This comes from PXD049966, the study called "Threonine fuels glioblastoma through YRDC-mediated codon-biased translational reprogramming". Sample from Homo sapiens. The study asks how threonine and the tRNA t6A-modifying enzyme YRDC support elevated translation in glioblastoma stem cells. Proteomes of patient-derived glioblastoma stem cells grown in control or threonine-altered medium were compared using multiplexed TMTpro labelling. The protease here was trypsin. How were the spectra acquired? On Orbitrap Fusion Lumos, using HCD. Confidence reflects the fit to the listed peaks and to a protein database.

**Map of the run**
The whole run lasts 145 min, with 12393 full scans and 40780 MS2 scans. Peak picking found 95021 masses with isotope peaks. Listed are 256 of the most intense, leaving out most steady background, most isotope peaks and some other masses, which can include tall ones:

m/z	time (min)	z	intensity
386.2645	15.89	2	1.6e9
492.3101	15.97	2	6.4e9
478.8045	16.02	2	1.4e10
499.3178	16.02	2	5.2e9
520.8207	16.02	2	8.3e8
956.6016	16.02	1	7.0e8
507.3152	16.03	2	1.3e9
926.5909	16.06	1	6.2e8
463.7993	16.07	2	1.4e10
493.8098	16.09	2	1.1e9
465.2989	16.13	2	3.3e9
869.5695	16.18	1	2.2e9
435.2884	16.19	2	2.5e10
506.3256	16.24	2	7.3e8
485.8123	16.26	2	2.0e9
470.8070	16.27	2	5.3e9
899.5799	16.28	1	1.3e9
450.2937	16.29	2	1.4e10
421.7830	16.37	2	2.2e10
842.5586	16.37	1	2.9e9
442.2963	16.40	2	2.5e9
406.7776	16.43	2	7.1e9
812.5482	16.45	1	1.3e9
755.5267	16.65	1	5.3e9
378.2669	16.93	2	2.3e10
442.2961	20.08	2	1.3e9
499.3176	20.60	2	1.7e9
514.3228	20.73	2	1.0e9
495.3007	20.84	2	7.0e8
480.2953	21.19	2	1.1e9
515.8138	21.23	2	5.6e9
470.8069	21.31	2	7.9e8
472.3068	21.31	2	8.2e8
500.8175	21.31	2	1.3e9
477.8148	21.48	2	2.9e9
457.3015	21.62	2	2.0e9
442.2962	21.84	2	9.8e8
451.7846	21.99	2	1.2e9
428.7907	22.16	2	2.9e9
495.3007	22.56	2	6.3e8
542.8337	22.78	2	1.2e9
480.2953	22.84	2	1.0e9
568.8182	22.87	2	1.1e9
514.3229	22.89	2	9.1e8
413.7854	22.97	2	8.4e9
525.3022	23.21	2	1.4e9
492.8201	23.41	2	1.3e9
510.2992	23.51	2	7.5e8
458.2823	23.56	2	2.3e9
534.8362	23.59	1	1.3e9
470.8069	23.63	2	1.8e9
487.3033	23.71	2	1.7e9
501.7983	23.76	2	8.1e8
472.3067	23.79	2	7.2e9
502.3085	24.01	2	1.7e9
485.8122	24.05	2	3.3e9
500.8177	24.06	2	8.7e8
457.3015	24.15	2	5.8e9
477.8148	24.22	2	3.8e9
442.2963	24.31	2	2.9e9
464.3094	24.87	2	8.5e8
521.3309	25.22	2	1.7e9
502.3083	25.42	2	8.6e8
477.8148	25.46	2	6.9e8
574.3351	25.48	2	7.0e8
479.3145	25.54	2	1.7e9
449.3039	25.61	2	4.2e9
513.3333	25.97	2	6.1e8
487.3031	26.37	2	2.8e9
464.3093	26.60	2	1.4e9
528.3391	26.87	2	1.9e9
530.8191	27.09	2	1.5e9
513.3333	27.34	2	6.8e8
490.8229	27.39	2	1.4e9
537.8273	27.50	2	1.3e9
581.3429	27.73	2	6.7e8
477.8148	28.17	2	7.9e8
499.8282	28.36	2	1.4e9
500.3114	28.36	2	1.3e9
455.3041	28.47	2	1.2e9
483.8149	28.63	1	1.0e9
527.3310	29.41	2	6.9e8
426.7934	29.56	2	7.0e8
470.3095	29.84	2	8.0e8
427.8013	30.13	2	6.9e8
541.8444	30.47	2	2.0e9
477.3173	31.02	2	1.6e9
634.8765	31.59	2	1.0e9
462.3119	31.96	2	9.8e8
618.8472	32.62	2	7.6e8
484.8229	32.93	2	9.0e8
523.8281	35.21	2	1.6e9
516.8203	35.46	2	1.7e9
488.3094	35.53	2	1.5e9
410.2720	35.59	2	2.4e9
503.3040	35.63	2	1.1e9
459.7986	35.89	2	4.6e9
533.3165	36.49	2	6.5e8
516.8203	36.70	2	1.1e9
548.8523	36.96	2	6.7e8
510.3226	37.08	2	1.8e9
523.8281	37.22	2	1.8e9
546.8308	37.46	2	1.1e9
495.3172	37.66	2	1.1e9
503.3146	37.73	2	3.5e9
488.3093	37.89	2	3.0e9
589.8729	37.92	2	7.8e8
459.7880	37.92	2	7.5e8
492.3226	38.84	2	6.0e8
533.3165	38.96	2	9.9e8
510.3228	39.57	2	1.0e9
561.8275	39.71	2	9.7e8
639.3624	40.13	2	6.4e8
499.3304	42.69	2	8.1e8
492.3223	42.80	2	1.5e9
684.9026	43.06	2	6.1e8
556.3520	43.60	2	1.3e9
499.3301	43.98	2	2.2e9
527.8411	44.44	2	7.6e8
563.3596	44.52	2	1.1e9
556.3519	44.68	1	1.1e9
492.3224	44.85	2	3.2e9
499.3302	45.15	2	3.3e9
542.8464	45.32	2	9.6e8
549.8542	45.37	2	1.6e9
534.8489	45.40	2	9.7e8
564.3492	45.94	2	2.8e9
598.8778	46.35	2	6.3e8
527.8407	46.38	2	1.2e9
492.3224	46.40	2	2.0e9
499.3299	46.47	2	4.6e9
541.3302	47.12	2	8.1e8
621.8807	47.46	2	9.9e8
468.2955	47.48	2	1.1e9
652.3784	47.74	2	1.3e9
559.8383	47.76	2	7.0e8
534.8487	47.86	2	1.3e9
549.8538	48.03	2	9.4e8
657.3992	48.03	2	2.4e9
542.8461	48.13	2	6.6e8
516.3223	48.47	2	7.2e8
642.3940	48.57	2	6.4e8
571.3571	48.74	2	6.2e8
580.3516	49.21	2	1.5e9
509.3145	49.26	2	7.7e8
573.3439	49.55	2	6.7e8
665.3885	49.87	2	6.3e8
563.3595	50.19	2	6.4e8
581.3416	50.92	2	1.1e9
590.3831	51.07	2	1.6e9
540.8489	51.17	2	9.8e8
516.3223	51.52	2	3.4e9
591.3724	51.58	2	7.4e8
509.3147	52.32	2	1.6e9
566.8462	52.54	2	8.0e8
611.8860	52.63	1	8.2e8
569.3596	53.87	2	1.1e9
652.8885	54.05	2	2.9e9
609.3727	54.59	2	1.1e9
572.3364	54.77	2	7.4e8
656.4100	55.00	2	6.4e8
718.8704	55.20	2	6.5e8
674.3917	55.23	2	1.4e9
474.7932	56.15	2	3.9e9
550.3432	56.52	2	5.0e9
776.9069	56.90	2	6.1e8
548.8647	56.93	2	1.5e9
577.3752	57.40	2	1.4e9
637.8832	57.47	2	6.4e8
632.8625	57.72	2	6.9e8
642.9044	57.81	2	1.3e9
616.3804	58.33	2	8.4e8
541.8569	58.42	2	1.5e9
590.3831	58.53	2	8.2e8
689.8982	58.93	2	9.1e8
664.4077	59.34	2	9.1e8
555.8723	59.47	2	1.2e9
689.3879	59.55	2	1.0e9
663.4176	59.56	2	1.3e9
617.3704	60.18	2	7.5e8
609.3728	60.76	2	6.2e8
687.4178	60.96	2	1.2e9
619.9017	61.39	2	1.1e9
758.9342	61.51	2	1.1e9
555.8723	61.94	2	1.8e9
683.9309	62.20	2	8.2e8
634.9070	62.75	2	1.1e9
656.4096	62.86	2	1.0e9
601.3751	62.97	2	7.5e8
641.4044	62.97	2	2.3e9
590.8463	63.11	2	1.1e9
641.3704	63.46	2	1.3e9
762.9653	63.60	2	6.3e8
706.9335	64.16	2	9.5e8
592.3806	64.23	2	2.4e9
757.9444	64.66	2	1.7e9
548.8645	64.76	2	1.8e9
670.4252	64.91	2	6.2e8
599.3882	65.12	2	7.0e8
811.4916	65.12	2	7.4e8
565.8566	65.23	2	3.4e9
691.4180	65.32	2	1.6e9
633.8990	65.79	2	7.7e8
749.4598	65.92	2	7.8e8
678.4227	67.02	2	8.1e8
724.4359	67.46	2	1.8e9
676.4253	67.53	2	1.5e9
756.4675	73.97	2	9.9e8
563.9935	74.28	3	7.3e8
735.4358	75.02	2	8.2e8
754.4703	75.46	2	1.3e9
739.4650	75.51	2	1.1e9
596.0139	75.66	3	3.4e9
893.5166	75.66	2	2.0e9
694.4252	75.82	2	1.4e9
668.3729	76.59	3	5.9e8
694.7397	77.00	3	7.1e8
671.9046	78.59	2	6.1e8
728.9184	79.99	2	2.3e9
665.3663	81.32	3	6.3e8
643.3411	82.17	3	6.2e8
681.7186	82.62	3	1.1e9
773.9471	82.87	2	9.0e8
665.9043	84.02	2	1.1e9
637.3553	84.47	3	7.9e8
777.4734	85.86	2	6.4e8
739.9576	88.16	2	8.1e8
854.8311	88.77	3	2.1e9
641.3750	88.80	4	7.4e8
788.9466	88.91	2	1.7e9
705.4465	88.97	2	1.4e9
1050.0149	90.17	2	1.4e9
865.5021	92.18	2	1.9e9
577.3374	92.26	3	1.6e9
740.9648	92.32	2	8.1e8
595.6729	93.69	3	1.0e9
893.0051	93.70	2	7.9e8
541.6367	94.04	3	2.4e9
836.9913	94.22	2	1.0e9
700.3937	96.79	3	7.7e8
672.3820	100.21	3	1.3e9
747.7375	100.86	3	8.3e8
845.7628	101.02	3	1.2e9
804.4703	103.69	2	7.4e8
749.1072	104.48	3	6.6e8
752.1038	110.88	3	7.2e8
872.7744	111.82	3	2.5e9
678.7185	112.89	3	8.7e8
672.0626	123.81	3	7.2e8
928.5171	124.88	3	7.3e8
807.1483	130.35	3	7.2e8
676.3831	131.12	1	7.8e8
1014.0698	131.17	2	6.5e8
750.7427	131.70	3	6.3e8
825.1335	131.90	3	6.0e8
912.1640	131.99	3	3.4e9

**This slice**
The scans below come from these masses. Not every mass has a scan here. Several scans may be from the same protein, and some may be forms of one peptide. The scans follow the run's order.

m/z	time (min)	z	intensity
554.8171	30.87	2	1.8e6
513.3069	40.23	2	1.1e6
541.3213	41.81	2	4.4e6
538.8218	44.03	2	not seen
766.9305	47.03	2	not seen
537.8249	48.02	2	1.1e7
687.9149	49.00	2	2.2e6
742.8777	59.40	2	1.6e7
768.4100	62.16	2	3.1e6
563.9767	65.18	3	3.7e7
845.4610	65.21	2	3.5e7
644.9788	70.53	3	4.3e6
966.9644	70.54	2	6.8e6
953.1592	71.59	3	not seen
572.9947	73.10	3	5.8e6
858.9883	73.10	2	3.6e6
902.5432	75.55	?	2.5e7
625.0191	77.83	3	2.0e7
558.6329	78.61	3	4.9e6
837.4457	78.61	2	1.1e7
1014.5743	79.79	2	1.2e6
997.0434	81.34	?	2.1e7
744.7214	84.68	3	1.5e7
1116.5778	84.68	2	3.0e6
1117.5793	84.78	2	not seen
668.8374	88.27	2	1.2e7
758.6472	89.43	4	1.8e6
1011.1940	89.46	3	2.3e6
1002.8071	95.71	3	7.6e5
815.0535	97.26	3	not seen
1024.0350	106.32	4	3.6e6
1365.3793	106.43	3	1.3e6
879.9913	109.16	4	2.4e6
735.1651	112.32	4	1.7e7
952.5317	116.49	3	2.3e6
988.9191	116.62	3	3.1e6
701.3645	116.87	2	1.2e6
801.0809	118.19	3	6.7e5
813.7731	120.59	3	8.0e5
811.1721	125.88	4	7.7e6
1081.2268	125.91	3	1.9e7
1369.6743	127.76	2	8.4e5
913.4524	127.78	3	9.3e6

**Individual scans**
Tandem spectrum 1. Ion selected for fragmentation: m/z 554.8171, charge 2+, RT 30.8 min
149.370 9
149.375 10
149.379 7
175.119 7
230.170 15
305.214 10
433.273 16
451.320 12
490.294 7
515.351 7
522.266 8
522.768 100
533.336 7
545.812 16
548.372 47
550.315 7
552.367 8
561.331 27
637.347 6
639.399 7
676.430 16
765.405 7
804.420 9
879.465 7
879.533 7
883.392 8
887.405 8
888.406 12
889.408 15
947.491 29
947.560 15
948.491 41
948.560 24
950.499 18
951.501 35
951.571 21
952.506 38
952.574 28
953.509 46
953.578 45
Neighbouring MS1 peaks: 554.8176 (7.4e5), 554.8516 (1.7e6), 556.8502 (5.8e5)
Annotated peaks:
ion	m/z
y1 +R	175.119
b2 +(+304.21)-PI	515.351
precursor-18^2	545.812
whole tag	305.214
First choice: (+304.21)-PITSSSGR
ID confidence: tentative, 45%
Also possible: another sequence or form - tentative, 55%
Source protein: Tetratricopeptide repeat protein 8 (TTC8, Q8TAM2), if the peptide is right

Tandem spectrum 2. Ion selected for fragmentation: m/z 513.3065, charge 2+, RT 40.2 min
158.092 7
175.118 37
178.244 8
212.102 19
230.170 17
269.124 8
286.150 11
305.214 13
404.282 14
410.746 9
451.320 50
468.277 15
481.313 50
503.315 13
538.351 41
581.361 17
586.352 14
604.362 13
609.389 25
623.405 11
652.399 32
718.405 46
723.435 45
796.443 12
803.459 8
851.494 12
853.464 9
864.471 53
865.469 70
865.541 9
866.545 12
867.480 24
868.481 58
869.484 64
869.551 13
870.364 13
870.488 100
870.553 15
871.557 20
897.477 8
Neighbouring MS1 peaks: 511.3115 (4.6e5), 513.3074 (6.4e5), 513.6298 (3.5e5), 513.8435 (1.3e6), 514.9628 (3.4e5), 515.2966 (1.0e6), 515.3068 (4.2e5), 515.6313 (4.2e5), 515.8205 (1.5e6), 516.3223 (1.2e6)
Annotated peaks: nothing assigned
First choice: none found

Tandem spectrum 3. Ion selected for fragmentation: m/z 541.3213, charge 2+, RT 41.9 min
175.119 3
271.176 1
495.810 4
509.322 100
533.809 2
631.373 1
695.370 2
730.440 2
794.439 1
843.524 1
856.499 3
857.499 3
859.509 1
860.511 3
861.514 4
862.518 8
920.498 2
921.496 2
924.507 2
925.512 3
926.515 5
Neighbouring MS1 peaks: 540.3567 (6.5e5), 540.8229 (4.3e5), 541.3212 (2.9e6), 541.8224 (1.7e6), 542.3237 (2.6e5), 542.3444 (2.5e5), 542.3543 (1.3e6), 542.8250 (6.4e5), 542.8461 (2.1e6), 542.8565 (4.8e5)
Annotated peaks:
ion	m/z
y1 +R	175.119
b4	695.370
b5 +V	794.439
y2-17	271.176
b4-64	631.373
b5-64	730.440
b6-64	843.524
precursor-64^2	509.322
First choice: (+304.21)-TAM(+15.99)AVLR
ID confidence: fairly confident, 90%
Source protein: Heme oxygenase 2 (HMOX2, P30519)

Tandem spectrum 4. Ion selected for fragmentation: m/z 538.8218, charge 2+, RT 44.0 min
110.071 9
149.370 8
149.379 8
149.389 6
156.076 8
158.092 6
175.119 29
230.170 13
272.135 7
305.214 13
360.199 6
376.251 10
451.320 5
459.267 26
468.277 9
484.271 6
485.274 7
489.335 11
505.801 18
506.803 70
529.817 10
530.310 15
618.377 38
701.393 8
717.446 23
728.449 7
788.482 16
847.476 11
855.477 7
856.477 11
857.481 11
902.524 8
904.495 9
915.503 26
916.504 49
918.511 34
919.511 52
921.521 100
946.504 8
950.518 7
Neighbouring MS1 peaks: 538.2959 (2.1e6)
Annotated peaks:
ion	m/z
y1 +R	175.119
y3 +AN	360.199
y4 +V	459.267
y6 +LE	701.393
b1 +(+304.21)-A	376.251
b2 +L	489.335
b3 +E	618.377
b4 +V	717.446
b5 +A	788.482
b6 +N	902.524
y1-17	158.092
y2-17	272.135
precursor-18^2	529.817
precursor-17^2	530.310
whole tag	305.214
First choice: (+304.21)-ALEVANR
ID confidence: confident, 99%
Source protein: Probable bifunctional dTTP/UTP pyrophosphatase/methyltransferase protein (ASMTL, O95671)

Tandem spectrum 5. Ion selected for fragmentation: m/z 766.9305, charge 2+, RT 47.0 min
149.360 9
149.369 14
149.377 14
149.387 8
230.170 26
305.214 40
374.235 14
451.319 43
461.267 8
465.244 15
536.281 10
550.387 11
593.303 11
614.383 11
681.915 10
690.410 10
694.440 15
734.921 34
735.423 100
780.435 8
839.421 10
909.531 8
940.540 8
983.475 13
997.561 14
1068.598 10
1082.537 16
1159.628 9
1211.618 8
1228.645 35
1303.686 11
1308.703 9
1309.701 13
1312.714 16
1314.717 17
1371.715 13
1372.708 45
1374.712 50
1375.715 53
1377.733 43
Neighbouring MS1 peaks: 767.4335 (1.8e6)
Annotated peaks:
ion	m/z
y1 +K(+304.21)	451.319
y2 +Y	614.383
y5 +PQT	940.540
y6 +G	997.561
y7 +A	1068.598
b1 +(+304.21)-C(+57.02)	465.244
b2 +A	536.281
b3 +G	593.303
whole tag	305.214
First choice: (+304.21)-C(+57.02)AGPQTYK(+304.21)
ID confidence: fairly confident, 90%
Source protein: Zinc finger RNA-binding protein (ZFR, Q96KR1)

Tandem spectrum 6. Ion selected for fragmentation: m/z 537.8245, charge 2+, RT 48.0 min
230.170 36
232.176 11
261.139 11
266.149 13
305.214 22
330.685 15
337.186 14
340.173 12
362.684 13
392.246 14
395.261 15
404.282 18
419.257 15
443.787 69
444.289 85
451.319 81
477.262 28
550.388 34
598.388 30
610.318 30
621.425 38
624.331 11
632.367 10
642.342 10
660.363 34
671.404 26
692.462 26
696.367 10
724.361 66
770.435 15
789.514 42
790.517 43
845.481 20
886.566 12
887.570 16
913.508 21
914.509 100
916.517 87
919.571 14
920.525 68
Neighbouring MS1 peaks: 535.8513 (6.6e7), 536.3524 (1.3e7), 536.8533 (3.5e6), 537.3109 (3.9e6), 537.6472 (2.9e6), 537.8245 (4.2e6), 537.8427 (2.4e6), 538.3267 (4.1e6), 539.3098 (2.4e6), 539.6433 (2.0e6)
Annotated peaks: nothing assigned
First choice: no confident match

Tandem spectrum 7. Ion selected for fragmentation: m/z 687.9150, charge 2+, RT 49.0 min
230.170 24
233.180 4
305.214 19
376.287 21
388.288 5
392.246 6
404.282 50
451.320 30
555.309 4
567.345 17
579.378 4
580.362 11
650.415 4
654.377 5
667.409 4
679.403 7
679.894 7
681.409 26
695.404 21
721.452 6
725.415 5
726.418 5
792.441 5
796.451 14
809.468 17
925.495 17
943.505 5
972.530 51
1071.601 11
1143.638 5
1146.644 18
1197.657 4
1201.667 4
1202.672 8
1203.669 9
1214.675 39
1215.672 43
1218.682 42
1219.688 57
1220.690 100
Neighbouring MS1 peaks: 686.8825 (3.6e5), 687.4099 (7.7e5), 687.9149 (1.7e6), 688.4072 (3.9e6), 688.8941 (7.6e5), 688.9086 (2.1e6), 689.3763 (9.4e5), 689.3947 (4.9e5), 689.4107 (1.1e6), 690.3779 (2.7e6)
Annotated peaks:
ion	m/z
y1 +K(+304.21)	451.320
y2 +Q	579.378
y3 +A	650.415
y4 +A	721.452
b1 +(+304.21)-S	392.246
b2 +Y	555.309
b3 +V	654.377
b4 +A	725.415
b5 +A	796.451
precursor-17^2	679.403
whole tag	305.214
First choice: (+304.21)-SYVAAQK(+304.21)
ID confidence: fairly confident, 90%
Source protein: Tetratricopeptide repeat protein 8 (TTC8, Q8TAM2)

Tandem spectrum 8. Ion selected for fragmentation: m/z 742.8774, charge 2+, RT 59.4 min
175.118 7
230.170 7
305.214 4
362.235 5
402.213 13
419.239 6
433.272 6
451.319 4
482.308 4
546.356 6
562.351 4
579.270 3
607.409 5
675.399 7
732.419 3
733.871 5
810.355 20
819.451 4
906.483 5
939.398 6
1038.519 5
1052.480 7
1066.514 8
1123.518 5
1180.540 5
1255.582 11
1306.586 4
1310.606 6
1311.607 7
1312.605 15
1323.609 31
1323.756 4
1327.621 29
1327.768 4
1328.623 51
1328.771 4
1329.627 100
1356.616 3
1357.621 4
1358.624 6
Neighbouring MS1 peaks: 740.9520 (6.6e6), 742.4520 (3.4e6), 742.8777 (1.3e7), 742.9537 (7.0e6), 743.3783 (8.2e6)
Annotated peaks:
ion	m/z
y1 +R	175.118
y3 +PF	419.239
y4 +C(+57.02)	579.270
y7 +GSS	810.355
y8 +E	939.398
y9 +L	1052.480
y10 +A	1123.518
b1 +(+304.21)-G	362.235
b2 +A	433.272
b3 +L	546.356
b4 +E	675.399
b5 +G	732.419
b6 +S	819.451
b7 +S	906.483
b8 +C(+57.02)	1066.514
y3-17	402.213
a8	1038.519
precursor-18^2	733.871
whole tag	305.214
First choice: (+304.21)-GALEGSSC(+57.02)PFR
ID confidence: confident, 99%
Source protein: Heme oxygenase 2 (HMOX2, P30519)

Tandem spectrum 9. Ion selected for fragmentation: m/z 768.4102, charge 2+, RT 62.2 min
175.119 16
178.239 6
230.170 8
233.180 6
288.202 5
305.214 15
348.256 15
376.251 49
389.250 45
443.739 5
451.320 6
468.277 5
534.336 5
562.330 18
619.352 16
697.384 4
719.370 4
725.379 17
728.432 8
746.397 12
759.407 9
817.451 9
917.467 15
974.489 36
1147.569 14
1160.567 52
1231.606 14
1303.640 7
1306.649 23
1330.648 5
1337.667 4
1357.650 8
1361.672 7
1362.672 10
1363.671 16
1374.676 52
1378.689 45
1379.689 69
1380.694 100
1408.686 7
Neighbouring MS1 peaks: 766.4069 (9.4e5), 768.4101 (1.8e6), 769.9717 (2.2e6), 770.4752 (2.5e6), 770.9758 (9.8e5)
Annotated peaks:
ion	m/z
y1 +R	175.119
y2 +I	288.202
y3 +T	389.250
y6 +SQD	719.370
y8 +PT	917.467
y9 +G	974.489
y10 +W	1160.567
b1 +(+304.21)-A	376.251
b2 +W	562.330
b3 +G	619.352
b5 +PT	817.451
b8 +SQD	1147.569
a1	348.256
a2	534.336
precursor-18^2	759.407
whole tag	305.214
First choice: (+304.21)-AWGPTSQDTIR
ID confidence: confident, 99%
Source protein: UBX domain-containing protein 6 (UBXN6, Q9BZV1)

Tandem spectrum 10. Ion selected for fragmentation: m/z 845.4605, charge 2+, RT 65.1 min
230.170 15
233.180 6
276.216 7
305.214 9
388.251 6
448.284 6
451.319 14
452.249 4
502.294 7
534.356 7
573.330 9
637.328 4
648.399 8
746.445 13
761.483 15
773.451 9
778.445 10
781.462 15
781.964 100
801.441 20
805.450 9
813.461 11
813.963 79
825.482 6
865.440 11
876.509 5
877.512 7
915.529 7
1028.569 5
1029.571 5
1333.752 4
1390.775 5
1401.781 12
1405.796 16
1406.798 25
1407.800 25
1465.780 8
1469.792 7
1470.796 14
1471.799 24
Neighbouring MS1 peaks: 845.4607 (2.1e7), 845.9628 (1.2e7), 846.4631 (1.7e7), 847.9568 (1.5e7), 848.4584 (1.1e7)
Annotated peaks:
ion	m/z
y1 +K(+304.21)	451.319
y4 +LNM(+15.99)	825.482
b1 +(+304.21)-M(+15.99)	452.249
b3 +NA	637.328
b5 +LD	865.440
y2-64	534.356
y3-64	648.399
y4-64	761.483
y5-64	876.509
b2-64	502.294
b3-64	573.330
b5-64	801.441
b7-64	1028.569
precursor-64^2	813.461
whole tag	305.214
b7-64 iso1	1029.571
First choice: (+304.21)-M(+15.99)NALDLNM(+15.99)K(+304.21)
ID confidence: fairly confident, 90%
Source protein: Heme oxygenase 2 (HMOX2, P30519)

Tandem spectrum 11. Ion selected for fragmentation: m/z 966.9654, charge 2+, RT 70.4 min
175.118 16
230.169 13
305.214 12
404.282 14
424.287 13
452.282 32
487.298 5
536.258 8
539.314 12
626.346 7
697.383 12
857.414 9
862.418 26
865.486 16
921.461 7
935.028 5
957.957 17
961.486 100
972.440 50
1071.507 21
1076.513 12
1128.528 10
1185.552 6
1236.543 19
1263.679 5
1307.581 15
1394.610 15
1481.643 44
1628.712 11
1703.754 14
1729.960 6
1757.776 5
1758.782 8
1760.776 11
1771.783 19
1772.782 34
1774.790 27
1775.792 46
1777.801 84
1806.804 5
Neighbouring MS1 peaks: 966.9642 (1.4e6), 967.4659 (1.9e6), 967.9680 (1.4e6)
Annotated peaks:
ion	m/z
y1 +R	175.118
y5	487.298
y9	862.418
y10 +V	961.486
y11 +D	1076.513
y12 +C(+57.02)	1236.543
y13 +A	1307.581
y14 +S	1394.610
y15 +S	1481.643
b1 +(+304.21)-F	452.282
b2 +S	539.314
b3 +S	626.346
b4 +A	697.383
b5 +C(+57.02)	857.414
b6 +D	972.440
b7 +V	1071.507
b8 +G	1128.528
b9 +G	1185.552
a1	424.287
precursor-18^2	957.957
whole tag	305.214
First choice: (+304.21)-FSSAC(+57.02)DVGGC(+57.02)TGALAR
ID confidence: confident, 99%
Source protein: Probable bifunctional dTTP/UTP pyrophosphatase/methyltransferase protein (ASMTL, O95671)

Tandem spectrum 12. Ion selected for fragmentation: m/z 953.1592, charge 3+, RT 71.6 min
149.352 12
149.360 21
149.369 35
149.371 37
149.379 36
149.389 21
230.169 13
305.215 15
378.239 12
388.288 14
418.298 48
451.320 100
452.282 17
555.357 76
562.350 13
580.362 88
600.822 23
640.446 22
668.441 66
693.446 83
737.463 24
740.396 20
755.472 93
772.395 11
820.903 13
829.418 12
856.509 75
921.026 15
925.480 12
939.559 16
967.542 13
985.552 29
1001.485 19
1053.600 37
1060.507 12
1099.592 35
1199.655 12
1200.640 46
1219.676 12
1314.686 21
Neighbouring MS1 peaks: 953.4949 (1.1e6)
Annotated peaks:
ion	m/z
y1 +K(+304.21)	451.320
y2 +E	580.362
y3 +L	693.446
y4 +Y	856.509
y5 +E	985.552
y6 +N	1099.592
y8 +NT	1314.686
b1 +(+304.21)-L	418.298
b2 +H	555.357
b3 +I	668.441
b4 +S	755.472
b4^2	378.239
b6 +PS	939.559
b7 +N	1053.600
b8 +M(+15.99)	1200.640
b8^2	600.822
b11^2 +TNQ	772.395
b12^2 +N	829.418
b15^2 +TNE	1001.485
y2-18	562.350
y5-18	967.542
b4-18	737.463
b12-17^2	820.903
a3	640.446
whole tag	305.215
First choice: (+304.21)-LHISPSNM(+15.99)TNQNTNEYLEK(+304.21)
ID confidence: confident, 99%
Source protein: Histone deacetylase 1 (HDAC1, Q13547)

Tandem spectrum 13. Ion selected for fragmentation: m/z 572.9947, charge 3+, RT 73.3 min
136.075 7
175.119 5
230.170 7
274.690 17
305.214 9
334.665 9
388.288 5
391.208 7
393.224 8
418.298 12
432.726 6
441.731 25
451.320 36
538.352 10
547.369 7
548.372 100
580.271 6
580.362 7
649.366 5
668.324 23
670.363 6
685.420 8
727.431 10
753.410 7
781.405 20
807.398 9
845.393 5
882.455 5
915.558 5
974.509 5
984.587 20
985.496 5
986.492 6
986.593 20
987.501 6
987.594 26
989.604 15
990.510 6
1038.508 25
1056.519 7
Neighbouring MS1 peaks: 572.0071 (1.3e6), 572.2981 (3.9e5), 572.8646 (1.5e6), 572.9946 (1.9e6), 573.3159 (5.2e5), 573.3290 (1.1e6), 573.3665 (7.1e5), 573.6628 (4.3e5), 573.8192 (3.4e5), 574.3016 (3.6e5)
Annotated peaks:
ion	m/z
y1 +K(+304.21)	451.320
y2 +P	548.372
y2^2	274.690
b3 +(+304.21)-M(+15.99)TD	668.324
b4 +L	781.405
b5 +T	882.455
b7 +SS	1056.519
b7-18	1038.508
a4	753.410
whole tag	305.214
First choice: (+304.21)-M(+15.99)TDLTSSIPK(+304.21)
ID confidence: confident, 99%
Source protein: Translation initiation factor eIF2B subunit gamma (EIF2B3, Q9NR50)

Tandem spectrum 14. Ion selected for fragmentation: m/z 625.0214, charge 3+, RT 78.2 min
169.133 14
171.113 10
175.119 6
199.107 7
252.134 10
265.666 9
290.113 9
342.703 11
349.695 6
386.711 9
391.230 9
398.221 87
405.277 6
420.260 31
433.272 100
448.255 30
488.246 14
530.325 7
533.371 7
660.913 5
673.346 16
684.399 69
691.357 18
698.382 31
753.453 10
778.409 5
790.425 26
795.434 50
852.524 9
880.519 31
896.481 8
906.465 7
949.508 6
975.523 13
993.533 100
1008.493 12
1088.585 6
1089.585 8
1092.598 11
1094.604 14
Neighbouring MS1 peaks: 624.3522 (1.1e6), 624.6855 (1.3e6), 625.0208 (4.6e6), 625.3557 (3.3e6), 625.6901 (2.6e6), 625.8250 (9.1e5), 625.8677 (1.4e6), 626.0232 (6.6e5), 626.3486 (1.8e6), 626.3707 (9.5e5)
Annotated peaks:
ion	m/z
y1 +R	175.119
y4 +PSE	488.246
y6 +PL	698.382
y6^2	349.695
y7 +P	795.434
y7^2	398.221
y8 +T	896.481
y9 +P	993.533
y10 +V	1092.598
b1 +(+304.21)-Q	433.272
b2 +P	530.325
b4 +PG	684.399
b6 +PV	880.519
y7-17	778.409
y9-18	975.523
a1	405.277
a6	852.524
int. PT-28	171.113
int. PT	199.107
int. PPG	252.134
int. PPGPV	448.255
First choice: (+304.21)-QPPGPVPTPPLPSER
ID confidence: confident, 99%
Source protein: ARF GTPase-activating protein GIT1 (GIT1, Q9Y2X7)

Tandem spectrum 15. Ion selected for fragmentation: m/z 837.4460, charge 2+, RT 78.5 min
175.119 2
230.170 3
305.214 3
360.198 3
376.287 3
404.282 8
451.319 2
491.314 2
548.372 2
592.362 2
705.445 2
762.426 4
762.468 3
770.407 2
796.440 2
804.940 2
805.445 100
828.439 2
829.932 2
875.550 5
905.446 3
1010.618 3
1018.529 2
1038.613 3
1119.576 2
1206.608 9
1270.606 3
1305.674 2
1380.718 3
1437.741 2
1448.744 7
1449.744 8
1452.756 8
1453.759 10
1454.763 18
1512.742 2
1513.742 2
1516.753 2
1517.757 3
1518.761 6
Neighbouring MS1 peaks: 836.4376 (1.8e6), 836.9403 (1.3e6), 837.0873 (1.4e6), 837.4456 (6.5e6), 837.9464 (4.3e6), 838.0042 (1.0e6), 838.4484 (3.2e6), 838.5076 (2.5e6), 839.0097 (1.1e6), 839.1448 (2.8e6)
Annotated peaks:
ion	m/z
y1 +R	175.119
y3 +AN	360.198
y11	1270.606
b1 +(+304.21)-V	404.282
b2 +S	491.314
b3 +T	592.362
b4 +L	705.445
b5 +G	762.468
b6 +L	875.550
b7 +Y	1038.613
y8-64	905.446
y9-64	1018.529
y10-64	1119.576
y11-64	1206.608
a1	376.287
a7	1010.618
precursor-64^2	805.445
precursor-18^2	828.439
whole tag	305.214
First choice: (+304.21)-VSTLGLYM(+15.99)EANR
ID confidence: fairly confident, 90%
Source protein: Translation initiation factor eIF2B subunit gamma (EIF2B3, Q9NR50)

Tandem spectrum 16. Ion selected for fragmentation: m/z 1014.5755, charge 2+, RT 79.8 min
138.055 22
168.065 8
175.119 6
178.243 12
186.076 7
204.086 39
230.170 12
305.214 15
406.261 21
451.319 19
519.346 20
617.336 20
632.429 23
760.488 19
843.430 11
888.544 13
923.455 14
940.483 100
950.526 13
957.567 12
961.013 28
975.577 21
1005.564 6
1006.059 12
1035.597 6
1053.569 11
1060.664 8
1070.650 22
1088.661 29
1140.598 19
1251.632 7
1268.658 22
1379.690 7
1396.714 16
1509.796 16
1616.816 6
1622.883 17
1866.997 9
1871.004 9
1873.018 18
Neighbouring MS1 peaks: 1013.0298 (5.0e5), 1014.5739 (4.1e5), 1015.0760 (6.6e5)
Annotated peaks:
ion	m/z
y1 +R	175.119
y5	617.336
y7 +PE	843.430
y8 +P	940.483
y9 +L	1053.569
y10 +S	1140.598
y11 +Q	1268.658
y12 +Q	1396.714
y13 +L	1509.796
y14 +L	1622.883
b1 +(+304.21)-T	406.261
b2 +L	519.346
b3 +L	632.429
b4 +Q	760.488
b5 +Q	888.544
b6 +S	975.577
b7 +L	1088.661
y8-17	923.455
y11-17	1251.632
y12-17	1379.690
b6-18	957.567
b7-18	1070.650
a7	1060.664
precursor-18^2	1005.564
precursor-17^2	1006.059
whole tag	305.214
First choice: (+304.21)-TLLQQSLPPESQQVR
ID confidence: confident, 99%
Source protein: ADP-ribosylation factor-binding protein GGA1 (GGA1, Q9UJY5)

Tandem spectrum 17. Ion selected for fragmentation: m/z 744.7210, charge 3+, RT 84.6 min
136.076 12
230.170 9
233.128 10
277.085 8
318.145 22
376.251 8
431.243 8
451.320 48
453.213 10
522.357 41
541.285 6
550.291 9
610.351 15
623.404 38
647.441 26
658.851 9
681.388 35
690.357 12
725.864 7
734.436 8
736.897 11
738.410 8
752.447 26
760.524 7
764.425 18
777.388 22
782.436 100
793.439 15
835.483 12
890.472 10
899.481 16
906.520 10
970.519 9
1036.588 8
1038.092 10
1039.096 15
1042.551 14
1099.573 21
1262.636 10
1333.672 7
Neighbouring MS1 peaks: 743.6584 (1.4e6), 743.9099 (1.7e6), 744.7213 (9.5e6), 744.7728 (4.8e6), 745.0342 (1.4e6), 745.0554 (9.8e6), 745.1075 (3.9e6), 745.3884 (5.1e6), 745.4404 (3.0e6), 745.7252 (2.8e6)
Annotated peaks:
ion	m/z
y1 +K(+304.21)	451.320
y2 +A	522.357
y3 +T	623.404
y4 +E	752.447
y5 +M(+15.99)	899.481
y6 +A	970.519
y10^2	725.864
b1 +(+304.21)-A	376.251
b3 +SF	610.351
b4 +A	681.388
b5 +T	782.436
b7 +PY	1042.551
b8 +G	1099.573
b9 +Y	1262.636
b10 +A	1333.672
y4-18	734.436
y5-64	835.483
y6-64	906.520
b5-18	764.425
int. M(+15.99)E	277.085
int. PYG	318.145
imm. Y	136.076
First choice: (+304.21)-ASFATPYGYAM(+15.99)ETAK(+304.21)
ID confidence: confident, 99%
Source protein: Probable bifunctional dTTP/UTP pyrophosphatase/methyltransferase protein (ASMTL, O95671)

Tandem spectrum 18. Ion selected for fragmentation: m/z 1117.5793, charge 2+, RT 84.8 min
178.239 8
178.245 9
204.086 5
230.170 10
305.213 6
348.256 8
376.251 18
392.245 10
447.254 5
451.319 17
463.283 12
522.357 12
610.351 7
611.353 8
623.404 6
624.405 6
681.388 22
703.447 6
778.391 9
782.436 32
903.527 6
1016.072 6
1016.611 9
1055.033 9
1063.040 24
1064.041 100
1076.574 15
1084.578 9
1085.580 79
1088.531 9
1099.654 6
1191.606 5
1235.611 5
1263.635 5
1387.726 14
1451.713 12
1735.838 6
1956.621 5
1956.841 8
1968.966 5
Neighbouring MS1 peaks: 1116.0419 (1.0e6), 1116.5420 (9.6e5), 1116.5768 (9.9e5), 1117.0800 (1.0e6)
Annotated peaks:
ion	m/z
y1 +K(+304.21)	451.319
y2 +A	522.357
y3 +T	623.404
b1 +(+304.21)-A	376.251
b2 +S	463.283
b3 +F	610.351
b4 +A	681.388
b5 +T	782.436
a1	348.256
precursor-64^2	1084.578
whole tag	305.213
b3 iso1	611.353
y3 iso1	624.405
First choice: (+304.21)-ASFATPYGYAM(+15.99)ETAK(+304.21) at M+2
ID confidence: confident, 98%
Source protein: Probable bifunctional dTTP/UTP pyrophosphatase/methyltransferase protein (ASMTL, O95671)

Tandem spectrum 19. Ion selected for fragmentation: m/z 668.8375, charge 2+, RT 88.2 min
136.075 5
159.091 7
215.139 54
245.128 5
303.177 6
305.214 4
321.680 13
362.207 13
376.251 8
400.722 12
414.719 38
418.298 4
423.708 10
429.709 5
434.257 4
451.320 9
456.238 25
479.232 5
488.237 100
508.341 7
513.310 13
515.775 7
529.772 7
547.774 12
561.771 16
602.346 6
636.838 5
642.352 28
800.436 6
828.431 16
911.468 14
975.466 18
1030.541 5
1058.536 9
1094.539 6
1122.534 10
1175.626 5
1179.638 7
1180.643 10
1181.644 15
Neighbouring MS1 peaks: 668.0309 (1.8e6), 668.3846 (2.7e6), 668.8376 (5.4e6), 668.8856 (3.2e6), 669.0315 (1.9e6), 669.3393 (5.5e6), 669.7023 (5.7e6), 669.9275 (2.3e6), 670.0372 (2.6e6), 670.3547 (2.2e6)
Annotated peaks:
ion	m/z
y2 +PV	215.139
y3 +F	362.207
b1 +(+304.21)-A	376.251
b2 +H	513.310
b3 +E	642.352
b4 +W	828.431
b4^2	414.719
b5 +M(+15.99)	975.466
b5^2	488.237
b6 +F	1122.534
b6^2	561.771
b5-64	911.468
b5-18^2	479.232
b6-64	1058.536
a4	800.436
a6	1094.539
precursor-64^2	636.838
int. FP	245.128
imm. W	159.091
whole tag	305.214
First choice: (+304.21)-AHEWM(+15.99)FPV
ID confidence: confident, 99%
Source protein: Branched-chain-amino-acid aminotransferase, mitochondrial (BCAT2, O15382)

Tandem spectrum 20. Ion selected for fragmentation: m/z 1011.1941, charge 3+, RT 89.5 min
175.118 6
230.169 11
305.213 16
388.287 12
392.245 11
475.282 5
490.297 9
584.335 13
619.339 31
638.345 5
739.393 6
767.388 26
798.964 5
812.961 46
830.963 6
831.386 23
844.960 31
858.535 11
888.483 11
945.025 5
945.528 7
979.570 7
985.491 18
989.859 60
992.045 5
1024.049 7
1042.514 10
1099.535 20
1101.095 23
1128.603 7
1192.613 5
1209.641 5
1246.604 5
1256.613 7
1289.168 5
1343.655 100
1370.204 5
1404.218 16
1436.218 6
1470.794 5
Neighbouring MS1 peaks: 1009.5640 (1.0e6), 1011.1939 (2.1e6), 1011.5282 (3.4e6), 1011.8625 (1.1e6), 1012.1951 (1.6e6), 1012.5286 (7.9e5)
Annotated peaks:
ion	m/z
y1 +R	175.118
y4 +LTT	490.297
y5 +E	619.339
y9	985.491
y10 +G	1042.514
y11 +G	1099.535
y12 +F	1246.604
y13 +P	1343.655
y14^2 +K(+304.21)	888.483
y15^2 +L	945.025
y19^2	1101.095
b1 +(+304.21)-S	392.245
b4 +M(+15.99)YE	831.386
b9	1256.613
b10^2 +K(+304.21)	844.960
b14^2	1024.049
b2-64	475.282
b3-64	638.345
b4-64	767.388
b9-64	1192.613
b21-17^2	1370.204
precursor-64^3	989.859
int. PGSALK(+304.21)	858.535
whole tag	305.213
y15^2 iso1	945.528
First choice: (+304.21)-SM(+15.99)YEPGSALK(+304.21)PFGGPPGDELTTR
ID confidence: confident, 99%
Source protein: ARF GTPase-activating protein GIT1 (GIT1, Q9Y2X7)

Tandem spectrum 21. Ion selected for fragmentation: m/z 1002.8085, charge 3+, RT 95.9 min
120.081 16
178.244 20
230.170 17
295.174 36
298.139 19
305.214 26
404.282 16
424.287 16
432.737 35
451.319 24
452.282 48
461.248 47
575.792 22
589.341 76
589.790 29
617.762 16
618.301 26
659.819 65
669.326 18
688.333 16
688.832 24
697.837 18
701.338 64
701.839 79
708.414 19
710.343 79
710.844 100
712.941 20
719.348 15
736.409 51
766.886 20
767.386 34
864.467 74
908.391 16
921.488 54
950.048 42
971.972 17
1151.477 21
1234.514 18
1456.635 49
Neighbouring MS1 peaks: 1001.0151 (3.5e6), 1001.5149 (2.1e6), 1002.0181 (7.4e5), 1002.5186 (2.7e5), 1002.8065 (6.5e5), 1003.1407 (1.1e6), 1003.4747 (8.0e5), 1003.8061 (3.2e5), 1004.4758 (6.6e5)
Annotated peaks:
ion	m/z
y13	1456.635
b1 +(+304.21)-F	452.282
b2 +H	589.341
b2^2	295.174
b3 +F	736.409
b4 +Q	864.467
b4^2	432.737
b5 +G	921.488
b5^2	461.248
b7^2 +PC(+57.02)	589.790
b8^2 +G	618.301
b10^2 +TT	719.348
b9-18^2	659.819
b10-18^2	710.343
b11-18^2	766.886
a1	424.287
a3	708.414
int. PEA	298.139
imm. F	120.081
whole tag	305.214
b10-18^2 iso1	710.844
b11-18^2 iso1	767.386
First choice: (+304.21)-FHFQGPC(+57.02)GTTLPEALAC(+57.02)HENETVS
ID confidence: fairly confident, 90%
Source protein: NAD-dependent protein deacylase sirtuin-5, mitochondrial (SIRT5, Q9NXA8)

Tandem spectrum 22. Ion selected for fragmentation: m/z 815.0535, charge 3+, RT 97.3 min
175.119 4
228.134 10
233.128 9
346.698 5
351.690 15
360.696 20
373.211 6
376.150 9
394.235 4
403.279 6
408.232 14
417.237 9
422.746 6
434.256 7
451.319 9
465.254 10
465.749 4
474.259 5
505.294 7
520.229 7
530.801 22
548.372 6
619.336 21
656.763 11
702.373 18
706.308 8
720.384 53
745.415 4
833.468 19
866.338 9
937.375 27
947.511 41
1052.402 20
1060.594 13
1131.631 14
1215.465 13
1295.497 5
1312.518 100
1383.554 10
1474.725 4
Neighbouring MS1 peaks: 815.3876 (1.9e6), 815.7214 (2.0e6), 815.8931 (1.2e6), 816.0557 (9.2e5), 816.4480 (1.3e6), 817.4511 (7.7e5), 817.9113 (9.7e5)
Annotated peaks:
ion	m/z
y1 +R	175.119
y4 +NAC(+57.02)	520.229
y5 +W	706.308
y6 +C(+57.02)	866.338
y7 +A	937.375
y8 +D	1052.402
y9 +Y	1215.465
y10 +P	1312.518
y10^2	656.763
y11 +A	1383.554
b1 +(+304.21)-E	434.256
b2 +A	505.294
b3 +N	619.336
b4 +T	720.384
b5 +L	833.468
b6 +N	947.511
b7 +L	1060.594
b8 +A	1131.631
y10-17	1295.497
b4-18	702.373
int. LN	228.134
int. PYD	376.150
First choice: (+304.21)-EANTLNLAPYDAC(+57.02)WNAC(+57.02)R
ID confidence: confident, 99%
Source protein: Translation initiation factor eIF2B subunit gamma (EIF2B3, Q9NR50)

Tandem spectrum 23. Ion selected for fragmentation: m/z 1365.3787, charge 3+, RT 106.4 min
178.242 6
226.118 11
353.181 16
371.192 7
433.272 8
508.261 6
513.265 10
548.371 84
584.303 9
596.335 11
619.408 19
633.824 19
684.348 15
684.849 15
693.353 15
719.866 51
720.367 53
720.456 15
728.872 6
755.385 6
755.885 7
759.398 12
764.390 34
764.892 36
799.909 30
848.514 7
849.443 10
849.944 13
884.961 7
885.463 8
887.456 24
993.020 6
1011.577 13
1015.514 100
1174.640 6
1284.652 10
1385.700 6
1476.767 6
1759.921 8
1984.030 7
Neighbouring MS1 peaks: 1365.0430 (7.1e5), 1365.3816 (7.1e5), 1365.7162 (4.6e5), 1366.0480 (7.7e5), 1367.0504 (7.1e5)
Annotated peaks:
ion	m/z
y2 +PK(+304.21)	548.371
y3 +A	619.408
y4 +T	720.456
y5 +Q	848.514
y6 +Y	1011.577
y7 +Y	1174.640
y15	1984.030
b1 +(+304.21)-Q	433.272
b2 +Y	596.335
b3 +Y	759.398
b4 +Q	887.456
b5 +Q	1015.514
b8 +PTA	1284.652
b9 +T	1385.700
int. QP	226.118
int. PTAT	371.192
int. PTATAA	513.265
First choice: (+304.21)-QYYQQPTATAAAVAAAAQPQPSVAETYYQTAPK(+304.21) at M+1
ID confidence: fairly confident, 90%
Source protein: Zinc finger RNA-binding protein (ZFR, Q96KR1)

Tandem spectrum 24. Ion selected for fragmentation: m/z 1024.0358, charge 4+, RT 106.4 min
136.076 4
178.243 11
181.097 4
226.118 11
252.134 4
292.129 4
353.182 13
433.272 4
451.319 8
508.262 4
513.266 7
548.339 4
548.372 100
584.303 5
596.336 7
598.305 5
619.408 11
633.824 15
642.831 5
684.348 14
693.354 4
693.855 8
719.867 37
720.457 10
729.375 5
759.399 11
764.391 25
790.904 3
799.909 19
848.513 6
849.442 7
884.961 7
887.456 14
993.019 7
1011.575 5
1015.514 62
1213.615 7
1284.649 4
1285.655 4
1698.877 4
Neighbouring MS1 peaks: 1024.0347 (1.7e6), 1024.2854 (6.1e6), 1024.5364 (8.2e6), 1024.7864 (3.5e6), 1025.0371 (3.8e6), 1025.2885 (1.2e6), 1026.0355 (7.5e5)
Annotated peaks:
ion	m/z
y1 +K(+304.21)	451.319
y2 +P	548.372
y3 +A	619.408
y4 +T	720.457
y5 +Q	848.513
y6 +Y	1011.575
b1 +(+304.21)-Q	433.272
b2 +Y	596.336
b3 +Y	759.399
b4 +Q	887.456
b5 +Q	1015.514
b7 +PT	1213.615
b8 +A	1284.649
y10-18^2	729.375
int. QP	226.118
int. YQ	292.129
int. PTATAA	513.266
imm. Y	136.076
b8 iso1	1285.655
First choice: (+304.21)-QYYQQPTATAAAVAAAAQPQPSVAETYYQTAPK(+304.21)
ID confidence: fairly confident, 90%
Source protein: Zinc finger RNA-binding protein (ZFR, Q96KR1)

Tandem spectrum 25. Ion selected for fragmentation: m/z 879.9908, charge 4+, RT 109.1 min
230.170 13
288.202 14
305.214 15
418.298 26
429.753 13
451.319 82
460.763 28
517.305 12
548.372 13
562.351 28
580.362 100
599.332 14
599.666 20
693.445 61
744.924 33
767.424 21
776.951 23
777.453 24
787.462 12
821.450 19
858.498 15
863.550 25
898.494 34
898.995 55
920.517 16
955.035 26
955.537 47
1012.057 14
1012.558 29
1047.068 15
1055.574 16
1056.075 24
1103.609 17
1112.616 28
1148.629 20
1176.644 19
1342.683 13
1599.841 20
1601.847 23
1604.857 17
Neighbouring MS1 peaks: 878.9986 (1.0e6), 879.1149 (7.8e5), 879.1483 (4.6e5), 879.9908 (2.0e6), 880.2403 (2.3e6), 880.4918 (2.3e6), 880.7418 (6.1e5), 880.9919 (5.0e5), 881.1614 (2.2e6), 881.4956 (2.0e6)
Annotated peaks:
ion	m/z
y1 +K(+304.21)	451.319
y2 +E	580.362
y3 +L	693.445
y5 +GL	863.550
b1 +(+304.21)-L	418.298
b3 +SG	562.351
b5 +PQ	787.462
b6 +A	858.498
b9^2 +FDK(+304.21)	776.951
b11^2 +NE	898.494
b12^2 +I	955.035
b13^2 +N	1012.057
b14^2 +S	1055.574
b14-17^2	1047.068
b15-17^2	1103.609
whole tag	305.214
b9^2 iso1	777.453
b11^2 iso1	898.995
b12^2 iso1	955.537
b13^2 iso1	1012.558
b14^2 iso1	1056.075
First choice: (+304.21)-LSGPQAFDK(+304.21)NEINSLQSSEGLLEK(+304.21)
ID confidence: confident, 99%
Source protein: Mediator of RNA polymerase II transcription subunit 17 (MED17, Q9NVC6)

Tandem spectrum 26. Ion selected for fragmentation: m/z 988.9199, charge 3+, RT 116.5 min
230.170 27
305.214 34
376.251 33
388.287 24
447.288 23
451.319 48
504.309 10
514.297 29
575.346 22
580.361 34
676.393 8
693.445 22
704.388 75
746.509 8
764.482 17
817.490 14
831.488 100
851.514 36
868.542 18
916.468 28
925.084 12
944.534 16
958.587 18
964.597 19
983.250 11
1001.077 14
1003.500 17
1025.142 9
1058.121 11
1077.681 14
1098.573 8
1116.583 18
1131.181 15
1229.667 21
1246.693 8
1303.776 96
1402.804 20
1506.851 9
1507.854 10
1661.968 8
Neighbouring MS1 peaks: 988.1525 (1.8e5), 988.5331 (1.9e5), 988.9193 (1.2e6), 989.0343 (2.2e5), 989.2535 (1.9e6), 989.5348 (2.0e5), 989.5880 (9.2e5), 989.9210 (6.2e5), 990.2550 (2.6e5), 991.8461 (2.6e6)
Annotated peaks:
ion	m/z
y1 +K(+304.21)	451.319
y2 +E	580.361
y3 +I	693.445
y4 +A	764.482
y5 +S	851.514
y6 +L	964.597
y7 +L	1077.681
y9 +PE	1303.776
y10^2 +K(+304.21)	868.542
y11^2 +L	925.084
y13^2 +SI	1025.142
y15^2 +PD	1131.181
b1 +(+304.21)-A	376.251
b2 +A	447.288
b3 +G	504.309
b4 +A	575.346
b5 +E	704.388
b7 +PD	916.468
b8 +S	1003.500
b9 +I	1116.583
b10 +L	1229.667
b11 +K(+304.21)	1661.968
b11^2	831.488
b13^2 +PE	944.534
b14^2 +L	1001.077
b9-18	1098.573
a5	676.393
precursor-17^3	983.250
int. SILK(+304.21)	746.509
int. PDSILK(+304.21)	958.587
whole tag	305.214
First choice: (+304.21)-AAGAEPDSILK(+304.21)PELLSAIEK(+304.21)
ID confidence: confident, 99%
Source protein: UBX domain-containing protein 6 (UBXN6, Q9BZV1)

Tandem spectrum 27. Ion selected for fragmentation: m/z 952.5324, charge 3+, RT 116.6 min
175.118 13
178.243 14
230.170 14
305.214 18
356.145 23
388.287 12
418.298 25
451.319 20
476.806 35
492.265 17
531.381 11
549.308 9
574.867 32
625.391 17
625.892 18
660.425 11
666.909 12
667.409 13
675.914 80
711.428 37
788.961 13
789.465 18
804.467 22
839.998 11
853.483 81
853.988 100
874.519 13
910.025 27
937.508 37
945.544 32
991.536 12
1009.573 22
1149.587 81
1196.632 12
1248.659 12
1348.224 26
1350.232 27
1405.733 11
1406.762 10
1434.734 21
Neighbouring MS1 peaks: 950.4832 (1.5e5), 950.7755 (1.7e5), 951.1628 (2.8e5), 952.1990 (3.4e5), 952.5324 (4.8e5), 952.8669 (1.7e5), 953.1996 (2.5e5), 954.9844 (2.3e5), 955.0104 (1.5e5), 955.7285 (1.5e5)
Annotated peaks:
ion	m/z
y1 +R	175.118
y9	937.508
y11 +PD	1149.587
y12 +V	1248.659
y13 +W	1434.734
y15^2 +K(+304.21)D	991.536
b1 +(+304.21)-L	418.298
b2 +I	531.381
b3 +E	660.425
b5 +VD	874.519
b7^2 +K(+304.21)D	711.428
b8^2 +W	804.467
whole tag	305.214
First choice: (+304.21)-LIEVDK(+304.21)DWVPDAAGTSLYVR
ID confidence: fairly confident, 90%
Source protein: Branched-chain-amino-acid aminotransferase, mitochondrial (BCAT2, O15382)

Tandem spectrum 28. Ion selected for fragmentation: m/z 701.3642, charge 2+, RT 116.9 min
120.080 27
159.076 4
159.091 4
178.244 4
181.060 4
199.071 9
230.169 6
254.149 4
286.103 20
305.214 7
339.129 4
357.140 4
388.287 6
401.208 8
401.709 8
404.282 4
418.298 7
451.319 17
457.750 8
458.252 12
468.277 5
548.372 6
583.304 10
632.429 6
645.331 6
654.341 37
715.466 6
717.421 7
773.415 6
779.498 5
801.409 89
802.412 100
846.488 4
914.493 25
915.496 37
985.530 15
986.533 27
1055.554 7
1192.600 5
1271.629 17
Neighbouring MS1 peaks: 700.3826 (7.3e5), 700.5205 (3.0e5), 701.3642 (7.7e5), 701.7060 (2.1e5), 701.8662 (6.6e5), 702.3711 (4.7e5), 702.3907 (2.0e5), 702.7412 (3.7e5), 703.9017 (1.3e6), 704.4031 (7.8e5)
Annotated peaks: nothing assigned
First choice: not identified

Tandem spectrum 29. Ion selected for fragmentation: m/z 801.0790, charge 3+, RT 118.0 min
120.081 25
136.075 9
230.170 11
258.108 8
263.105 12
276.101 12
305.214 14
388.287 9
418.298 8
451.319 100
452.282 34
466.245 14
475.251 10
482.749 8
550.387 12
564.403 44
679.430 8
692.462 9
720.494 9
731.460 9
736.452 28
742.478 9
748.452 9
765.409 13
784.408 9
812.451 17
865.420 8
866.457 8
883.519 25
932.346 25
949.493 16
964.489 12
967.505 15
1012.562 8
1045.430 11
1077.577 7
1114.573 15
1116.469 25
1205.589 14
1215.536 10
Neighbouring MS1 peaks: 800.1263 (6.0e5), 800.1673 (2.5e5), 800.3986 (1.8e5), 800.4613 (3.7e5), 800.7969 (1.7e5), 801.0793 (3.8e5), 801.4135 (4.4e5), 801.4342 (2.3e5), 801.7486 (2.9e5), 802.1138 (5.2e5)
Annotated peaks:
ion	m/z
y1 +K(+304.21)	451.319
y2 +L	564.403
y3 +D	679.430
y4 +G	736.452
y5 +F	883.519
y6 +E	1012.562
b1 +(+304.21)-F	452.282
b4 +PSE	765.409
b5 +T	866.457
b6 +T	967.505
b7 +F	1114.573
b6-18	949.493
int. QE	258.108
int. M(+15.99)Q	276.101
imm. F	120.081
whole tag	305.214
First choice: (+304.21)-FPSETTFM(+15.99)QEFGDLK(+304.21)
ID confidence: confident, 99%
Source protein: Chromodomain-helicase-DNA-binding protein 7 (CHD7, Q9P2D1)

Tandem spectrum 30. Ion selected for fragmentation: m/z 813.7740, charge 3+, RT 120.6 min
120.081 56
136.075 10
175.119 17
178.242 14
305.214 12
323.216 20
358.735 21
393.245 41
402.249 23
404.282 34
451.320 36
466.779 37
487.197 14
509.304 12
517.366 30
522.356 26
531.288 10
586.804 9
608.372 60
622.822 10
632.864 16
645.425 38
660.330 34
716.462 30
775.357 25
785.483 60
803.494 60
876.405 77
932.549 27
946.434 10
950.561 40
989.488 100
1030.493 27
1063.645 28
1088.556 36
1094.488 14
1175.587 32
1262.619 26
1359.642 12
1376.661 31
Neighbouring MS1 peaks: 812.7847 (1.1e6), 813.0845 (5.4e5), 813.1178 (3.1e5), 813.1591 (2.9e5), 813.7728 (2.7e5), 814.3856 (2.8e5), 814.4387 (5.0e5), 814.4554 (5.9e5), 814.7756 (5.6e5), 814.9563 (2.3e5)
Annotated peaks:
ion	m/z
y1 +R	175.119
y3 +LN	402.249
y4 +E	531.288
y5 +E	660.330
y6 +D	775.357
y7 +T	876.405
y8 +L	989.488
y9 +V	1088.556
y10 +S	1175.587
y11 +S	1262.619
y12 +N	1376.661
b1 +(+304.21)-V	404.282
b2 +L	517.366
b3 +Q	645.425
b4 +A	716.462
b5 +S	803.494
b6 +F	950.561
b7 +L	1063.645
y12-17	1359.642
b5-18	785.483
b6-18	932.549
imm. F	120.081
whole tag	305.214
First choice: (+304.21)-VLQASFLNSSVLTDEELNR
ID confidence: confident, 99%
Source protein: Zinc fingers and homeoboxes protein 1 (ZHX1, Q9UKY1)

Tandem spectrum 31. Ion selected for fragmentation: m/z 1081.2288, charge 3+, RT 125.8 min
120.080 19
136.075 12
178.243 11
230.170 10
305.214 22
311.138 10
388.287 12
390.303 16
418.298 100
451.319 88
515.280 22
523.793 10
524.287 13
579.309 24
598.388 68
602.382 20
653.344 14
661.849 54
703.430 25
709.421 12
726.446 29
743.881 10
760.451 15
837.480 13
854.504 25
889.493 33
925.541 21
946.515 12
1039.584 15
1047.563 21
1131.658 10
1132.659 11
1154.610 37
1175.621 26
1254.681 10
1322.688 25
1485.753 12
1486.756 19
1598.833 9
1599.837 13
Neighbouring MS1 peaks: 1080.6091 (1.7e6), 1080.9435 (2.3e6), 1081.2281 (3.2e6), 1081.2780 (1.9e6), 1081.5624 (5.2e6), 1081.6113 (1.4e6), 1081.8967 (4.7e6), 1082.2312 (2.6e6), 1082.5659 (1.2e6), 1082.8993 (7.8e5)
Annotated peaks:
ion	m/z
y1 +K(+304.21)	451.319
y2 +F	598.388
y3 +Q	726.446
y4 +Q	854.504
y5 +A	925.541
y6 +N	1039.584
y7 +D	1154.610
b1 +(+304.21)-L	418.298
b3 +PS	602.382
b4 +T	703.430
b5 +G	760.451
b6 +E	889.493
b7 +G	946.515
b8 +T	1047.563
b9 +Q	1175.621
b10 +F	1322.688
b11 +Y	1485.753
b12 +L	1598.833
y3-17	709.421
y4-17	837.480
a1	390.303
int. FY	311.138
imm. F	120.080
imm. Y	136.075
whole tag	305.214
b11 iso1	1486.756
b12 iso1	1599.837
First choice: (+304.21)-LPSTGEGTQFYLFENVDNAQQFK(+304.21)
ID confidence: confident, 99%
Source protein: Heme oxygenase 2 (HMOX2, P30519)

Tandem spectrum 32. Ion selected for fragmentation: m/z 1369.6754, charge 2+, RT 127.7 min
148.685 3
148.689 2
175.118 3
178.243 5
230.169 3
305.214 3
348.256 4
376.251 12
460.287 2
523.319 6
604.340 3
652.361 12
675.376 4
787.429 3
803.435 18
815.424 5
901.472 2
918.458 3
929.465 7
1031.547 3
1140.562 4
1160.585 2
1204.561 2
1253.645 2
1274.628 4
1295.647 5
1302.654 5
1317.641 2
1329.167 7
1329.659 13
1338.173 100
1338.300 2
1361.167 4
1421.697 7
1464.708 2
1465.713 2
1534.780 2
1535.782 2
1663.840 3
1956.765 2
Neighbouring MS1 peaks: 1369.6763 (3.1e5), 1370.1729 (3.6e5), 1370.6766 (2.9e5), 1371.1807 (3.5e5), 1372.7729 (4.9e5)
Annotated peaks:
ion	m/z
y1 +R	175.118
y4 +TLA	460.287
y6 +GS	604.340
y7 +A	675.376
y8 +Q	803.435
y9 +D	918.458
y10 +L	1031.547
y11 +E	1160.585
y12 +N	1274.628
y13 +F	1421.697
y14 +I	1534.780
b1 +(+304.21)-A	376.251
b2 +F	523.319
b3 +E	652.361
b4 +Y	815.424
b5 +N	929.465
b7 +M(+15.99)Q	1204.561
b8 +I	1317.641
b9 +F	1464.708
b7-64	1140.562
b8-64	1253.645
a1	348.256
a4	787.429
a5	901.472
precursor-17^2	1361.167
whole tag	305.214
b9 iso1	1465.713
y14 iso1	1535.782
First choice: (+304.21)-AFEYNM(+15.99)QIFNELDQAGSTLAR
ID confidence: confident, 99%
Source protein: Heme oxygenase 2 (HMOX2, P30519)

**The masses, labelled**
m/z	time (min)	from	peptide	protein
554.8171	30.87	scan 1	(+304.21)-PITSSSGR (only a guess)	TTC8, if the peptide is right
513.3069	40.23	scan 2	not assigned	-
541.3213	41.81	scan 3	(+304.21)-TAM(+15.99)AVLR	HMOX2
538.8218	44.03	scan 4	(+304.21)-ALEVANR	ASMTL
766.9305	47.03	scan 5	(+304.21)-C(+57.02)AGPQTYK(+304.21)	ZFR
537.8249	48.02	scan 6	not assigned	-
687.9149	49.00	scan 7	(+304.21)-SYVAAQK(+304.21)	TTC8
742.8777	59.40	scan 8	(+304.21)-GALEGSSC(+57.02)PFR	HMOX2
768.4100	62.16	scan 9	(+304.21)-AWGPTSQDTIR	UBXN6
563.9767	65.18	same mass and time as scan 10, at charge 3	(+304.21)-M(+15.99)NALDLNM(+15.99)K(+304.21)	HMOX2
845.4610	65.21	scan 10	(+304.21)-M(+15.99)NALDLNM(+15.99)K(+304.21)	HMOX2
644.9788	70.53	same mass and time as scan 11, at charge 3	(+304.21)-FSSAC(+57.02)DVGGC(+57.02)TGALAR	ASMTL
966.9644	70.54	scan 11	(+304.21)-FSSAC(+57.02)DVGGC(+57.02)TGALAR	ASMTL
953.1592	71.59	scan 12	(+304.21)-LHISPSNM(+15.99)TNQNTNEYLEK(+304.21)	HDAC1
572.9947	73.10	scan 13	(+304.21)-M(+15.99)TDLTSSIPK(+304.21)	EIF2B3
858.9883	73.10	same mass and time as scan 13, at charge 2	(+304.21)-M(+15.99)TDLTSSIPK(+304.21)	EIF2B3
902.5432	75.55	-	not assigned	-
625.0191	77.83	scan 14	(+304.21)-QPPGPVPTPPLPSER	GIT1
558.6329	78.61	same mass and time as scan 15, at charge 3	(+304.21)-VSTLGLYM(+15.99)EANR	EIF2B3
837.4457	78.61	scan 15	(+304.21)-VSTLGLYM(+15.99)EANR	EIF2B3
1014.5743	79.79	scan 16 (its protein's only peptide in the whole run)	(+304.21)-TLLQQSLPPESQQVR	GGA1 (rests on one peptide)
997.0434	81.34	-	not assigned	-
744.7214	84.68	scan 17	(+304.21)-ASFATPYGYAM(+15.99)ETAK(+304.21)	ASMTL
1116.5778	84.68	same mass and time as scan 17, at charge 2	(+304.21)-ASFATPYGYAM(+15.99)ETAK(+304.21)	ASMTL
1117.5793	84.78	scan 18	(+304.21)-ASFATPYGYAM(+15.99)ETAK(+304.21) at M+2	ASMTL
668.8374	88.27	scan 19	(+304.21)-AHEWM(+15.99)FPV	BCAT2
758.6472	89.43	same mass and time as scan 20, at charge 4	(+304.21)-SM(+15.99)YEPGSALK(+304.21)PFGGPPGDELTTR	GIT1
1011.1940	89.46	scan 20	(+304.21)-SM(+15.99)YEPGSALK(+304.21)PFGGPPGDELTTR	GIT1
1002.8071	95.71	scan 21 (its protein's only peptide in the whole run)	(+304.21)-FHFQGPC(+57.02)GTTLPEALAC(+57.02)HENETVS	SIRT5 (rests on one peptide)
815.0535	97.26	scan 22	(+304.21)-EANTLNLAPYDAC(+57.02)WNAC(+57.02)R	EIF2B3
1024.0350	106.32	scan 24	(+304.21)-QYYQQPTATAAAVAAAAQPQPSVAETYYQTAPK(+304.21)	ZFR
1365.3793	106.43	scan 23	(+304.21)-QYYQQPTATAAAVAAAAQPQPSVAETYYQTAPK(+304.21) at M+1	ZFR
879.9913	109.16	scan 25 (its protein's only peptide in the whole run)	(+304.21)-LSGPQAFDK(+304.21)NEINSLQSSEGLLEK(+304.21)	MED17 (rests on one peptide)
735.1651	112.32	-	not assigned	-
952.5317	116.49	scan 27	(+304.21)-LIEVDK(+304.21)DWVPDAAGTSLYVR	BCAT2
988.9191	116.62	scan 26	(+304.21)-AAGAEPDSILK(+304.21)PELLSAIEK(+304.21)	UBXN6
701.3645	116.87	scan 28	not assigned	-
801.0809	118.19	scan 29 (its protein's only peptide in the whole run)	(+304.21)-FPSETTFM(+15.99)QEFGDLK(+304.21)	CHD7 (rests on one peptide)
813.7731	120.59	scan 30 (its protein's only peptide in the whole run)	(+304.21)-VLQASFLNSSVLTDEELNR	ZHX1 (rests on one peptide)
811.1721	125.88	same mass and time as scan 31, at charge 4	(+304.21)-LPSTGEGTQFYLFENVDNAQQFK(+304.21)	HMOX2
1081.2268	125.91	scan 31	(+304.21)-LPSTGEGTQFYLFENVDNAQQFK(+304.21)	HMOX2
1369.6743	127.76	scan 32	(+304.21)-AFEYNM(+15.99)QIFNELDQAGSTLAR	HMOX2
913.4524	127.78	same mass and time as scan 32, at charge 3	(+304.21)-AFEYNM(+15.99)QIFNELDQAGSTLAR	HMOX2

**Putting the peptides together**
- Scans 3, 8, 10, 31 and 32: 5 peptides of Heme oxygenase 2 (HMOX2, P30519). These scans cover residues 177-199, 206-214, 226-246 and 275-292 of its 316 residues.
- Scans 4, 11, 17 and 18: 3 peptides of Probable bifunctional dTTP/UTP pyrophosphatase/methyltransferase protein (ASMTL, O95671). These scans cover residues 49-63, 66-72 and 452-467 of its 621 residues.
- Scans 5, 23 and 24: 2 peptides of Zinc finger RNA-binding protein (ZFR, Q96KR1). These scans cover residues 159-191 and 340-347 of its 1074 residues.
- Scans 9 and 26: 2 peptides of UBX domain-containing protein 6 (UBXN6, Q9BZV1). These scans cover residues 70-80 and 420-439 of its 441 residues.
- Scans 13, 15 and 22: 3 peptides of Translation initiation factor eIF2B subunit gamma (EIF2B3, Q9NR50). These scans cover residues 16-25, 269-286 and 313-324 of its 452 residues.
- Scans 14 and 20: 2 peptides of ARF GTPase-activating protein GIT1 (GIT1, Q9Y2X7). These scans cover residues 473-487 and 508-530 of its 761 residues.
- Scans 19 and 27: 2 peptides of Branched-chain-amino-acid aminotransferase, mitochondrial (BCAT2, O15382). These scans cover residues 151-170 and 385-392 of its 392 residues.